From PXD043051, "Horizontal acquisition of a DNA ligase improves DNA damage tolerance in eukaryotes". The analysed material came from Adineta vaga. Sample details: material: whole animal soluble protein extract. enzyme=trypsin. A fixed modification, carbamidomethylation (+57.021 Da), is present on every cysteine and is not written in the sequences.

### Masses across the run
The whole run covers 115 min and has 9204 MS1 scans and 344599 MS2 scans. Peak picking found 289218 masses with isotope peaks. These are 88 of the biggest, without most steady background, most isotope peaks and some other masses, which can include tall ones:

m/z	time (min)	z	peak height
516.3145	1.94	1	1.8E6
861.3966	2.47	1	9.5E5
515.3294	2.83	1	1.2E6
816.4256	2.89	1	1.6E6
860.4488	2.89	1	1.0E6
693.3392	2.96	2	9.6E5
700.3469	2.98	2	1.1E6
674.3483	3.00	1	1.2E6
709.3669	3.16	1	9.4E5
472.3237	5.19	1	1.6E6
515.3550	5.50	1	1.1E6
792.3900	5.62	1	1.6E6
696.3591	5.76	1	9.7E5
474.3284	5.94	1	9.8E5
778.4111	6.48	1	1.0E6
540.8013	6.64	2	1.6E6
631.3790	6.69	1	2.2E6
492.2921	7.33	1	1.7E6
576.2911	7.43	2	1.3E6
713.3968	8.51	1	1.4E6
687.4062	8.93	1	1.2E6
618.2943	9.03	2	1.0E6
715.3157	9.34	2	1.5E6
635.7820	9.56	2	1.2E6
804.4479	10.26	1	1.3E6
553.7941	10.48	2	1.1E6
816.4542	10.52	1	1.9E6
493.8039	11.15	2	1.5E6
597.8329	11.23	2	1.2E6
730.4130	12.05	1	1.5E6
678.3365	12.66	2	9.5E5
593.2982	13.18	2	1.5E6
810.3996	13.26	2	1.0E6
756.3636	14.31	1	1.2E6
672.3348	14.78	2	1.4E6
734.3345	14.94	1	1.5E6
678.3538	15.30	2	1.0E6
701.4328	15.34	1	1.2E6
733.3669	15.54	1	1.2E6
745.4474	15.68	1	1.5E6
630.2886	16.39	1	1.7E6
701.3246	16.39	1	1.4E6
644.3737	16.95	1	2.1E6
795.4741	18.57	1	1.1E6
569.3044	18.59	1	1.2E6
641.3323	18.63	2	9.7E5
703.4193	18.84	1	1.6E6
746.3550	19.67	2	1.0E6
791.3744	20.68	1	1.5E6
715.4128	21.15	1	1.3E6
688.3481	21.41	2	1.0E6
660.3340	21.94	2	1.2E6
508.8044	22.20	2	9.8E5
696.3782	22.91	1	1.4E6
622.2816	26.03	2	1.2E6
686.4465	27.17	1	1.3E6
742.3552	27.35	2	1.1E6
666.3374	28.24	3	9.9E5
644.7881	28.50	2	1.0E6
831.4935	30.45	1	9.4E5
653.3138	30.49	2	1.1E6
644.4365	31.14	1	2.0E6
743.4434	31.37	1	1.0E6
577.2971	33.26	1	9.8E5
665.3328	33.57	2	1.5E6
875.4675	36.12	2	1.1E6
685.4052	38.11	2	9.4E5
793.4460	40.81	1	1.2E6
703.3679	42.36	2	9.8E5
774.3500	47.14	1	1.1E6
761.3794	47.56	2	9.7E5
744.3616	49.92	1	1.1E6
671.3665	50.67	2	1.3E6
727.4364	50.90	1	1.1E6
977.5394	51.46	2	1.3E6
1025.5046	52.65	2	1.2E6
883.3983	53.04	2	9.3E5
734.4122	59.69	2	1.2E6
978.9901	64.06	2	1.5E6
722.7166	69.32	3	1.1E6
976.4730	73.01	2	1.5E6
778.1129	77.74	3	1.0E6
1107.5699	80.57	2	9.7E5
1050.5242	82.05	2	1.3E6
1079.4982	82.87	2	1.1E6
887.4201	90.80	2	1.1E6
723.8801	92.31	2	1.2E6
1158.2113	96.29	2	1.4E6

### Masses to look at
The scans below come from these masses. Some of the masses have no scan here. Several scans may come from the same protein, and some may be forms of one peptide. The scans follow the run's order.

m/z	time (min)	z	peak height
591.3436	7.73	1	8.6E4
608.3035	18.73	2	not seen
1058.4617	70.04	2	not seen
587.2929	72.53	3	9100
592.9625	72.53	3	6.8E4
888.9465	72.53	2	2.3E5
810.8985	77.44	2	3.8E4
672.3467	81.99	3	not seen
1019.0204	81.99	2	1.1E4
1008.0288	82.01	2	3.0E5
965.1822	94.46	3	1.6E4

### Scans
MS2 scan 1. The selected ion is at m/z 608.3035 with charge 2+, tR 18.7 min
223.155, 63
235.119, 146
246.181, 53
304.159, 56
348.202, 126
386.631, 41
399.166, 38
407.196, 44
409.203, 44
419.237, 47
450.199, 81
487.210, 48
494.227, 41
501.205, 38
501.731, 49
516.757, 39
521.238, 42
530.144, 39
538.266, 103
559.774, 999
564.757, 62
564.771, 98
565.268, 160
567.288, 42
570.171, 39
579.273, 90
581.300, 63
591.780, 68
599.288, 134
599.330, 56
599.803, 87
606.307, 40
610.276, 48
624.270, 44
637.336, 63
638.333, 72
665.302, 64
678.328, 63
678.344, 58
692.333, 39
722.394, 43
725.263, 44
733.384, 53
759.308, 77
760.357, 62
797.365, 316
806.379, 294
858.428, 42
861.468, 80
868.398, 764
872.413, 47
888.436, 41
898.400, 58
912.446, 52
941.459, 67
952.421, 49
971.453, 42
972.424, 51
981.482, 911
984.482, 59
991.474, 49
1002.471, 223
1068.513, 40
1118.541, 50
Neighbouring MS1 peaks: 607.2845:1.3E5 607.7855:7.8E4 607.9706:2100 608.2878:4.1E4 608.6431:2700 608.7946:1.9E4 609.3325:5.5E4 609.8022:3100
Candidate: PHLACVAYER
Match probability: 99%
Fragment matches: [(235.119, "b2"), (304.159, "y2"), (348.202, "b3"), (419.237, "b4"), (450.199, "y3-NH3"), (521.238, "b9 2+"), (538.266, "y4"), (559.774, "y9 2+"), (579.273, "b5"), (599.288, "precursor-H2O 2+"), (637.336, "y5"), (678.344, "b6"), (797.365, "y6"), (868.398, "y7"), (912.446, "b8"), (981.482, "y8"), (1118.541, "y9")]

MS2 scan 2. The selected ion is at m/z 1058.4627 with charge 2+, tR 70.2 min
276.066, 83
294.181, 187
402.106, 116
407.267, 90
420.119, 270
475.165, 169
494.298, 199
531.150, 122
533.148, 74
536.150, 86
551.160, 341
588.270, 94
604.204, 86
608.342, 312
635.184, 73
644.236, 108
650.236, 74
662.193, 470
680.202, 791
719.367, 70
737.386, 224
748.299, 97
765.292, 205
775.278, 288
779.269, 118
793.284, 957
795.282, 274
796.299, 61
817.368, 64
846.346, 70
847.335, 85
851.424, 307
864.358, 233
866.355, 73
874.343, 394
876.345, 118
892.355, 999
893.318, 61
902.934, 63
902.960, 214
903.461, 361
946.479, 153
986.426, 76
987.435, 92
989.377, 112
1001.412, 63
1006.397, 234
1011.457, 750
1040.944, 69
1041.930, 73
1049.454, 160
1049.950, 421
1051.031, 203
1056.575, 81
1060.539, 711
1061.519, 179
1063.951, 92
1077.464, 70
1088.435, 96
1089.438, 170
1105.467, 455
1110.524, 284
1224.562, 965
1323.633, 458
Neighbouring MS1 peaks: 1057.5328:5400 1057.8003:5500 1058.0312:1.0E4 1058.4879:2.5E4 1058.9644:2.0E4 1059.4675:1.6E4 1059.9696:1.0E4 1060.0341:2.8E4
Candidate: GSCDMELVNVCNENSLFK
Match probability: 99%
Fragment matches: [(276.066, "int(CD)"), (294.181, "y2"), (402.106, "b4-H2O"), (407.267, "y3"), (420.119, "b4"), (494.298, "y4"), (533.148, "b5-H2O"), (536.150, "int(CDME)"), (551.160, "b5"), (608.342, "y5"), (662.193, "b6-H2O"), (680.202, "b6"), (719.367, "y6-H2O"), (737.386, "y6"), (765.292, "a7"), (775.278, "b7-H2O"), (793.284, "b7"), (851.424, "y7"), (864.358, "a8"), (874.343, "b8-H2O"), (892.355, "b8"), (986.426, "y16 2+"), (989.377, "b9-NH3"), (1006.397, "b9"), (1011.457, "y8"), (1049.454, "precursor-H2O 2+"), (1049.950, "precursor-NH3 2+"), (1077.464, "a10"), (1088.435, "b10-NH3"), (1105.467, "b10"), (1110.524, "y9"), (1224.562, "y10"), (1323.633, "y11")]

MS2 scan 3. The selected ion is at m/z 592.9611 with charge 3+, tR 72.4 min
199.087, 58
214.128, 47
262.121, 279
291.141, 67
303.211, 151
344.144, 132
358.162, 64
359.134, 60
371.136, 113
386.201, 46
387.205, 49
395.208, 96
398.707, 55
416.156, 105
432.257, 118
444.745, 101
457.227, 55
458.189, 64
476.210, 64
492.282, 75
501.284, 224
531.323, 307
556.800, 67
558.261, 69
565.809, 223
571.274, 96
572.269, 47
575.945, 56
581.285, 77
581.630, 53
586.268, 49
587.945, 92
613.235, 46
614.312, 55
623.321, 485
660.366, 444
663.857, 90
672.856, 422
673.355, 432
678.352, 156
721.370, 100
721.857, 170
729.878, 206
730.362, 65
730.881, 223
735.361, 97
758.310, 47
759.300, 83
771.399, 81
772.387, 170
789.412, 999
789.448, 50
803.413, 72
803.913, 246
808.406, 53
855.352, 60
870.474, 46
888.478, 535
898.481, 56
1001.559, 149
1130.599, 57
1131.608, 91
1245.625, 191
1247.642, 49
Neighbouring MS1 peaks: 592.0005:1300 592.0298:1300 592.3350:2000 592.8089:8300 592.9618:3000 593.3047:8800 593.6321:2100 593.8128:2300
Candidate: GNFNVDELVEEVEKR
Match probability: 99%
Fragment matches: [(262.121, "int(NF)"), (291.141, "a3"), (303.211, "y2"), (344.144, "int(VDE)"), (358.162, "int(DEL)"), (386.201, "y6-H2O 2+"), (395.208, "y6 2+"), (416.156, "b4-NH3"), (432.257, "y3"), (444.745, "y7 2+"), (457.227, "int(VDEL)"), (458.189, "int(NVDE)"), (476.210, "int(FNVD)"), (492.282, "y8-H2O 2+"), (501.284, "y8 2+"), (531.323, "y4"), (556.800, "y9-H2O 2+"), (565.809, "y9 2+"), (614.312, "y10-H2O 2+"), (623.321, "y10 2+"), (660.366, "y5"), (663.857, "y11-H2O 2+"), (672.856, "y11 2+"), (673.355, "y11 2+ isotope"), (721.370, "y12-NH3 2+"), (729.878, "y12 2+"), (758.310, "b7-H2O"), (759.300, "b7-NH3"), (771.399, "y6-H2O"), (772.387, "y6-NH3"), (789.412, "y6"), (803.413, "y13 2+"), (870.474, "y7-H2O"), (888.478, "y7"), (1001.559, "y8"), (1130.599, "y9"), (1245.625, "y10")]

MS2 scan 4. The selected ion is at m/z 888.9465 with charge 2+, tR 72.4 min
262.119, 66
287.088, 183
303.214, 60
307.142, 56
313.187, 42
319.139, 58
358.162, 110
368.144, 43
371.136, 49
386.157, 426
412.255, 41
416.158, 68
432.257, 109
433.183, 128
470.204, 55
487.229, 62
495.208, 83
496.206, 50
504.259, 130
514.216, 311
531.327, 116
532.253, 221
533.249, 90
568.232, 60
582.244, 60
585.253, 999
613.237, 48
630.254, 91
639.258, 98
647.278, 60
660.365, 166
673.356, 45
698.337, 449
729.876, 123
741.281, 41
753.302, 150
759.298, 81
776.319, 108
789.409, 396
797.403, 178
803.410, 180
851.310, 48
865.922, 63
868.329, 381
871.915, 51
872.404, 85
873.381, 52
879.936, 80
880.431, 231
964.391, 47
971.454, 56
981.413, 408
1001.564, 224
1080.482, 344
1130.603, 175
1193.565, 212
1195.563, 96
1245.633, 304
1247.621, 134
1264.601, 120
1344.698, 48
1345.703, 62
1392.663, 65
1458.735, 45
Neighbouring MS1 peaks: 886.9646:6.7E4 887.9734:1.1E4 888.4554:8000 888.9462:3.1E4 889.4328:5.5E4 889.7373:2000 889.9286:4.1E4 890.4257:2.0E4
The same neutral mass as scan 3, at another charge and at about the same time. Shared peaks include that scan's y4, y5, y6, y8, y9, y10, y12 2+ and y13 2+.
Candidate: GNFNVDELVEEVEKR
Match probability: 99%
Fragment matches: [(303.214, "y2"), (319.139, "b3"), (358.162, "int(DEL)"), (416.158, "b4-NH3"), (432.257, "y3"), (433.183, "b4"), (504.259, "a5"), (531.327, "y4"), (532.253, "b5"), (630.254, "b6-NH3"), (647.278, "b6"), (660.365, "y5"), (729.876, "y12 2+"), (759.298, "b7-NH3"), (776.319, "b7"), (789.409, "y6"), (803.410, "y13 2+"), (879.936, "precursor-H2O 2+"), (880.431, "precursor-NH3 2+"), (971.454, "b9-NH3"), (1001.564, "y8"), (1130.603, "y9"), (1245.633, "y10"), (1344.698, "y11"), (1345.703, "y11 isotope"), (1458.735, "y12")]

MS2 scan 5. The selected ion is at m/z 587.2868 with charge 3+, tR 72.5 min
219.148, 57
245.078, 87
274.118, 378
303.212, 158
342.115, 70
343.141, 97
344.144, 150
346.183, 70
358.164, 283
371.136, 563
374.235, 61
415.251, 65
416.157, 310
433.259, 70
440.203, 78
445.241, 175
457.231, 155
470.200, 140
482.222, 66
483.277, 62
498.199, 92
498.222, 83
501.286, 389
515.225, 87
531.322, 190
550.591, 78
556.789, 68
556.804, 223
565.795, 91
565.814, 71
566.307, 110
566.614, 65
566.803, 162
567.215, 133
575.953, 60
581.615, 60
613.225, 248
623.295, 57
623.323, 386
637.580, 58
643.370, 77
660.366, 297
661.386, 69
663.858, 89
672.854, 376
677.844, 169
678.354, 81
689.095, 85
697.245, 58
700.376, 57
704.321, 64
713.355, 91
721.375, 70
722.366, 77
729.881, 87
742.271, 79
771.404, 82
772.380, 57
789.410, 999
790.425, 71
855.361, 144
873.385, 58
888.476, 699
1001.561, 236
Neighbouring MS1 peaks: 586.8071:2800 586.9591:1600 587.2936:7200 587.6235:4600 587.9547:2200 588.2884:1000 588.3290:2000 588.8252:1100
Candidate: GN[Ammonia-loss]FNVDELVEEVEKR
Match probability: 50%
Alternative assignments: GNFN[Ammonia-loss]VDELVEEVEKR, probability 25%
These differ only in where the modification sits.
Fragment matches for the leading candidate: [(245.078, "int(DE)"), (274.118, "a3"), (303.212, "y2"), (344.144, "int(VDE)"), (358.164, "int(DEL)"), (416.157, "b4"), (457.231, "int(VDEL)"), (498.199, "b5-NH3"), (501.286, "y8 2+"), (515.225, "b5"), (531.322, "y4"), (556.804, "y9-H2O 2+"), (565.814, "y9 2+"), (581.615, "precursor-NH3 3+"), (613.225, "b6-NH3"), (623.323, "y10 2+"), (660.366, "y5"), (663.858, "y11-H2O 2+"), (672.854, "y11 2+"), (729.881, "y12 2+"), (742.271, "b7-NH3"), (771.404, "y6-H2O"), (772.380, "y6-NH3"), (789.410, "y6"), (855.361, "b8-NH3"), (888.476, "y7"), (1001.561, "y8")]

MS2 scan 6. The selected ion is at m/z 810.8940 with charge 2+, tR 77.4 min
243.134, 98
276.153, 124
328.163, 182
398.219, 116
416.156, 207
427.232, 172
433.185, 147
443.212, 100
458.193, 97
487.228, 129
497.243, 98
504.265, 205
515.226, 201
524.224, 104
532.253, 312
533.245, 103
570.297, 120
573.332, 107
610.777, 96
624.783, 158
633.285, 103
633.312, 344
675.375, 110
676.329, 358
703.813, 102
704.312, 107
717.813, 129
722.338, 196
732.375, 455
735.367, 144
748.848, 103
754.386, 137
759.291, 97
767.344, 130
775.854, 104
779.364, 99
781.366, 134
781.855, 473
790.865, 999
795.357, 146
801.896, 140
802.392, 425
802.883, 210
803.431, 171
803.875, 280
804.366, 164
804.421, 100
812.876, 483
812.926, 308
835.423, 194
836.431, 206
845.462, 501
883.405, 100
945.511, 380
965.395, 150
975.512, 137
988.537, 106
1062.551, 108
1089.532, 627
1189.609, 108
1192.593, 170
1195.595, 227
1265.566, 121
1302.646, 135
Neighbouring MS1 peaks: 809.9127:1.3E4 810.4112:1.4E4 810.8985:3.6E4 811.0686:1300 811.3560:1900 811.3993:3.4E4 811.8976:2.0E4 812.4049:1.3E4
Relative to scan 3, the neutral mass is about 156.09 Da lighter. Moved by the same mass: scan 3's y6 to 633.312 (y5 here), y7 to 732.375 (y6 here), y8 to 845.462 (y7 here), y10 to 1089.532 (y9 here).
Candidate: GNFNVDELVEEVEK
Match probability: 99%
Fragment matches: [(276.153, "y2"), (416.156, "b4-NH3"), (433.185, "b4"), (504.265, "y4"), (515.226, "b5-NH3"), (532.253, "b5"), (633.312, "y5"), (732.375, "y6"), (759.291, "b7-NH3"), (801.896, "precursor-H2O 2+"), (802.392, "precursor-NH3 2+"), (845.462, "y7"), (1089.532, "y9"), (1302.646, "y11")]

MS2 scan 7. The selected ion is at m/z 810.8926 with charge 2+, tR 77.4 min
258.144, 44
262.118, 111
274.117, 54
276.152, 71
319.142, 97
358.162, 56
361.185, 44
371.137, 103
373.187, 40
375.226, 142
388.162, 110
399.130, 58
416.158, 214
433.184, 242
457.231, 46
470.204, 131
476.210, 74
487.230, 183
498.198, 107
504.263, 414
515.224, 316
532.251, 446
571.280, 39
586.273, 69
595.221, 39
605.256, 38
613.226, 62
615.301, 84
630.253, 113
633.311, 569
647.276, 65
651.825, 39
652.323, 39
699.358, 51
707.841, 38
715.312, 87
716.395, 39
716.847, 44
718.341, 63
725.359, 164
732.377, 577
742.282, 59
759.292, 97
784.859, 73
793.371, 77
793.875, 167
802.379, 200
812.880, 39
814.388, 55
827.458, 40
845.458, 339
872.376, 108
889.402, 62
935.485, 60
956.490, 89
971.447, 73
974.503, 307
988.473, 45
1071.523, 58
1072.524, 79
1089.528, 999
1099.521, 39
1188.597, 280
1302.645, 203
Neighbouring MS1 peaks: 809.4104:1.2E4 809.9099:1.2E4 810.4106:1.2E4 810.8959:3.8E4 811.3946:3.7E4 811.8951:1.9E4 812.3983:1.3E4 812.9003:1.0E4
The same precursor as scan 6 and at about the same time. Recurring here: scan 6's b5, y2, y4, y5, y6, y7, y9 and y11.
Candidate: GNFNVDELVEEVEK
Match probability: 99%
Fragment matches: [(258.144, "y2-H2O"), (262.118, "int(NF)"), (276.152, "y2"), (319.142, "b3"), (358.162, "int(DEL)"), (361.185, "int(FNV)"), (375.226, "y3"), (416.158, "b4-NH3"), (433.184, "b4"), (457.231, "int(VDEL)"), (476.210, "int(FNVD)"), (504.263, "y4"), (515.224, "b5-NH3"), (532.251, "b5"), (615.301, "y5-H2O"), (630.253, "b6-NH3"), (633.311, "y5"), (647.276, "b6"), (651.825, "y11 2+"), (652.323, "y11 2+ isotope"), (716.847, "y12-NH3 2+"), (725.359, "y12 2+"), (732.377, "y6"), (759.292, "b7-NH3"), (802.379, "precursor-NH3 2+"), (827.458, "y7-H2O"), (845.458, "y7"), (872.376, "b8-NH3"), (889.402, "b8"), (956.490, "y8-H2O"), (971.447, "b9-NH3"), (974.503, "y8"), (988.473, "b9"), (1071.523, "y9-H2O"), (1089.528, "y9"), (1188.597, "y10"), (1302.645, "y11")]

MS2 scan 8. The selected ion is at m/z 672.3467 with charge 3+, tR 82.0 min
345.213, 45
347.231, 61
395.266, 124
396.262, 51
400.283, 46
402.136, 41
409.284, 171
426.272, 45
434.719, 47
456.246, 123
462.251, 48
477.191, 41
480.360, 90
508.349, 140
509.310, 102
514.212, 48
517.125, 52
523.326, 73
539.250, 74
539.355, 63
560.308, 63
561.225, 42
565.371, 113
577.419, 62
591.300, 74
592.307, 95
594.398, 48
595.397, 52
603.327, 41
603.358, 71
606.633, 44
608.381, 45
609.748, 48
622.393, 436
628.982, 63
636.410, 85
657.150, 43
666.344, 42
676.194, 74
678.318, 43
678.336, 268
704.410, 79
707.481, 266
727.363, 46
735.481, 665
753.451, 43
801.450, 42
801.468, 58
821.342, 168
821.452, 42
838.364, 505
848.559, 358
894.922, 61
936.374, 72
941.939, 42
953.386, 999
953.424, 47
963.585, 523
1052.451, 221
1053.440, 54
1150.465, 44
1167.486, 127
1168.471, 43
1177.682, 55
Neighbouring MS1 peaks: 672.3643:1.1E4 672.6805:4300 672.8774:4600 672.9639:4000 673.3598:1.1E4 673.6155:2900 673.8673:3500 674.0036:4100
Candidate: LPVVVGGLLDVDCSEDSIK
Match probability: 99%
Fragment matches: [(347.231, "y3"), (395.266, "int(PVVV)"), (409.284, "b4"), (462.251, "y4"), (477.191, "y8 2+"), (508.349, "b5"), (509.310, "int(PVVVGG)"), (565.371, "b6"), (591.300, "y5"), (594.398, "a7"), (622.393, "b7"), (666.344, "precursor-H2O 3+"), (678.336, "y6"), (707.481, "a8"), (735.481, "b8"), (821.342, "y7-NH3"), (838.364, "y7"), (848.559, "b9"), (936.374, "y8-NH3"), (953.386, "y8"), (963.585, "b10"), (1052.451, "y9"), (1150.465, "y10-NH3"), (1167.486, "y10"), (1177.682, "b12")]

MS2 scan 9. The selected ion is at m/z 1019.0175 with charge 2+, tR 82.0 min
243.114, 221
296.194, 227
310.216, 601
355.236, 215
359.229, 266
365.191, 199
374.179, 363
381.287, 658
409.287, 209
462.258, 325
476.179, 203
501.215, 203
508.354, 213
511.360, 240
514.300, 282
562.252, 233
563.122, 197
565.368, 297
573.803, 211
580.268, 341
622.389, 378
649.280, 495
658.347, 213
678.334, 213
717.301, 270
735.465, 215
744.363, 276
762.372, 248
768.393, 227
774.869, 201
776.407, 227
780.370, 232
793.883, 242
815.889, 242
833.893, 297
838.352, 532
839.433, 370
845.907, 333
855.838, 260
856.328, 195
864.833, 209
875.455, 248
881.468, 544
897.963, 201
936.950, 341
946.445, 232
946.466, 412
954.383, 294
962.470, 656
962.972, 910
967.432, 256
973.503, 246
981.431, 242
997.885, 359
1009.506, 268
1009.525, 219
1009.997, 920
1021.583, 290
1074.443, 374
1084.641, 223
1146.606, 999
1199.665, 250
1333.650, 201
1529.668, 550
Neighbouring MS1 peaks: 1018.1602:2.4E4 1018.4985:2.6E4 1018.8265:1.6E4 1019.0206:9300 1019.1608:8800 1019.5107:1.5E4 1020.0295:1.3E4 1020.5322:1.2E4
Compared with scan 8, this peptide measures about 22.00 Da heavier. Shared peaks include scan 8's b4, b5, b6, b7, b8, y4, y6 and y7. Moved by the same mass: that scan's b12 to 1199.665.
Candidate: LPVVVGGLLDVDCSEDSIK plus a sodium ion in place of a proton (+21.982 Da), site not determined
Match probability: 90%
Fragment matches: [(296.194, "int(PVV)"), (310.216, "b3"), (355.236, "int(VVVG)"), (381.287, "a4"), (409.287, "b4"), (462.258, "y4"), (508.354, "b5"), (565.368, "b6"), (622.389, "b7"), (678.334, "y6"), (735.465, "b8"), (838.352, "y7"), (962.470, "y18 2+"), (962.972, "y18 2+ isotope"), (1009.997, "precursor-H2O 2+"), (1084.641, "b11"), (1199.665, "b12"), (1529.668, "y14")]

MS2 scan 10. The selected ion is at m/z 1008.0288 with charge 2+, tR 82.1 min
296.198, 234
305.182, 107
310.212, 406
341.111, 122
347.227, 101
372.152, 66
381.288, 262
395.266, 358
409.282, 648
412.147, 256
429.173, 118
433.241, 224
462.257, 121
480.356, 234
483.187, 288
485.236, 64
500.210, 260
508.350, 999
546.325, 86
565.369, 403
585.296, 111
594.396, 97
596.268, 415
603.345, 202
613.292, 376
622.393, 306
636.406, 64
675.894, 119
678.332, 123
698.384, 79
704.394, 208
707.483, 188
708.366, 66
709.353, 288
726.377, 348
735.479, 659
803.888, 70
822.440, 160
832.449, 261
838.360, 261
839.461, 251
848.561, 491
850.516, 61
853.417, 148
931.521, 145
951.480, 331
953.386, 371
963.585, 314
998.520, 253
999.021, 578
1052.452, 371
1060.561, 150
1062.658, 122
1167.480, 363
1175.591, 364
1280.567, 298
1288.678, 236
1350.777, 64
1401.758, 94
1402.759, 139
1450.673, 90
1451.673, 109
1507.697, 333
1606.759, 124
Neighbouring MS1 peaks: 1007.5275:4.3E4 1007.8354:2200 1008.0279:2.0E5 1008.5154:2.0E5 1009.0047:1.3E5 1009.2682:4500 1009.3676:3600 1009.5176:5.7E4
The same neutral mass as scan 8, in a different charge state and at about the same time. Recurring here: scan 8's b10, y3, y4, y6, y7, y8, y9 and y10.
Candidate: LPVVVGGLLDVDCSEDSIK
Match probability: 99%
Fragment matches: [(296.198, "int(PVV)"), (310.212, "b3"), (347.227, "y3"), (381.288, "a4"), (395.266, "int(PVVV)"), (409.282, "b4"), (462.257, "y4"), (480.356, "a5"), (508.350, "b5"), (565.369, "b6"), (594.396, "a7"), (622.393, "b7"), (678.332, "y6"), (707.483, "a8"), (735.479, "b8"), (803.888, "y15 2+"), (838.360, "y7"), (848.561, "b9"), (853.417, "y16 2+"), (951.480, "y18 2+"), (953.386, "y8"), (963.585, "b10"), (999.021, "precursor-H2O 2+"), (1052.452, "y9"), (1062.658, "b11"), (1167.480, "y10"), (1280.567, "y11"), (1450.673, "y13"), (1451.673, "y13 isotope"), (1507.697, "y14"), (1606.759, "y15")]
Likely interfering peptide: QNDAALLIDEVQTGLGATGK (2+, m/z 1007.53): y3 305.182, b4 429.173, y5 433.241, b5 500.210, y6 546.325, y7 603.345, b6 613.292, y8 704.394, b7 726.377, y9 832.449, b8 839.461, y10 931.521, y11 1060.561, y12 1175.591, y13 1288.678, y14 1401.758

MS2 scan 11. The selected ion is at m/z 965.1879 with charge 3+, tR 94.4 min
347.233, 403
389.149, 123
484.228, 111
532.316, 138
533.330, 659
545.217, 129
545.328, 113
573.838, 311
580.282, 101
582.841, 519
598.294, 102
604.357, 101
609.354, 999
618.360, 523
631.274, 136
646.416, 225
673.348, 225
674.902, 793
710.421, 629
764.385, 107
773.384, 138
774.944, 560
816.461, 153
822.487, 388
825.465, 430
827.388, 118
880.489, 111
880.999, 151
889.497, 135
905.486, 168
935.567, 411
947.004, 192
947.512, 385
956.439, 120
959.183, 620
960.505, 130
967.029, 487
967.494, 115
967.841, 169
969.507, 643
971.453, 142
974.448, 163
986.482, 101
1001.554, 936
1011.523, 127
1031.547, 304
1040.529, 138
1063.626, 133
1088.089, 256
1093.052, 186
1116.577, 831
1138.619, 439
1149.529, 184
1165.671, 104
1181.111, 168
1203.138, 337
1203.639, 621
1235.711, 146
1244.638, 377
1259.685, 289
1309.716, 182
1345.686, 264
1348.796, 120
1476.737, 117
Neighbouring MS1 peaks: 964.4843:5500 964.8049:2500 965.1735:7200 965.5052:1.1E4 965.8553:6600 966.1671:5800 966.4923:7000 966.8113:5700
Candidate: RPLIDQVIQTALAETQDPEEISVTVK
Match probability: 98%
Fragment matches: [(347.233, "y3"), (532.316, "b9 2+"), (533.330, "y5"), (573.838, "b10-H2O 2+"), (582.841, "b10 2+"), (609.354, "b11-H2O 2+"), (618.360, "b11 2+"), (646.416, "y6"), (673.348, "y12 2+"), (674.902, "b12 2+"), (710.421, "b13 2+"), (764.385, "y14-H2O 2+"), (773.384, "y14 2+"), (774.944, "b14 2+"), (816.461, "b15-H2O 2+"), (822.487, "b7"), (825.465, "b15 2+"), (880.489, "b16-H2O 2+"), (889.497, "b16 2+"), (935.567, "b8"), (947.004, "b17 2+"), (947.512, "b17 2+ isotope"), (959.183, "precursor-H2O 3+"), (1001.554, "y9"), (1063.626, "b9"), (1116.577, "y10"), (1181.111, "b21 2+"), (1235.711, "b11"), (1244.638, "y11"), (1345.686, "y12"), (1348.796, "b12")]

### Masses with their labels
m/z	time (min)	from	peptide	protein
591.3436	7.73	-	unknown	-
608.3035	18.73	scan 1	PHLACVAYER	Clathrin heavy chain (A0A818KBX3)
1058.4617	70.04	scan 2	GSCDMELVNVCNENSLFK	Clathrin heavy chain (A0A818KBX3)
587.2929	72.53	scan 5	GN[Ammonia-loss]FNVDELVEEVEKR (only a guess)	Clathrin heavy chain (A0A818KBX3), if the peptide is right
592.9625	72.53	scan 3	GNFNVDELVEEVEKR	Clathrin heavy chain (A0A818KBX3)
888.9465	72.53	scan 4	GNFNVDELVEEVEKR	Clathrin heavy chain (A0A818KBX3)
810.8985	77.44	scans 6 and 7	GNFNVDELVEEVEK	Clathrin heavy chain (A0A818KBX3)
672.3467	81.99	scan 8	LPVVVGGLLDVDCSEDSIK	Clathrin heavy chain (A0A818KBX3)
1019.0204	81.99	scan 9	LPVVVGGLLDVDCSEDSIK + a sodium ion in place of a proton (+21.982 Da) (site open)	Clathrin heavy chain (A0A818KBX3)
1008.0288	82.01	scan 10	LPVVVGGLLDVDCSEDSIK	Clathrin heavy chain (A0A818KBX3)
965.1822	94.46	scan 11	RPLIDQVIQTALAETQDPEEISVTVK	Clathrin heavy chain (A0A818KBX3)

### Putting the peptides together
- Scans 1, 2, 3, 4, 6, 7, 8, 9, 10 and 11: 6 peptides of Clathrin heavy chain (IZO911_LOCUS37828, A0A818KBX3, Adineta steineri). These scans cover residues 812-830, 838-852, 914-941 and 968-993 of its 1672 residues. Scan 5 may belong here too.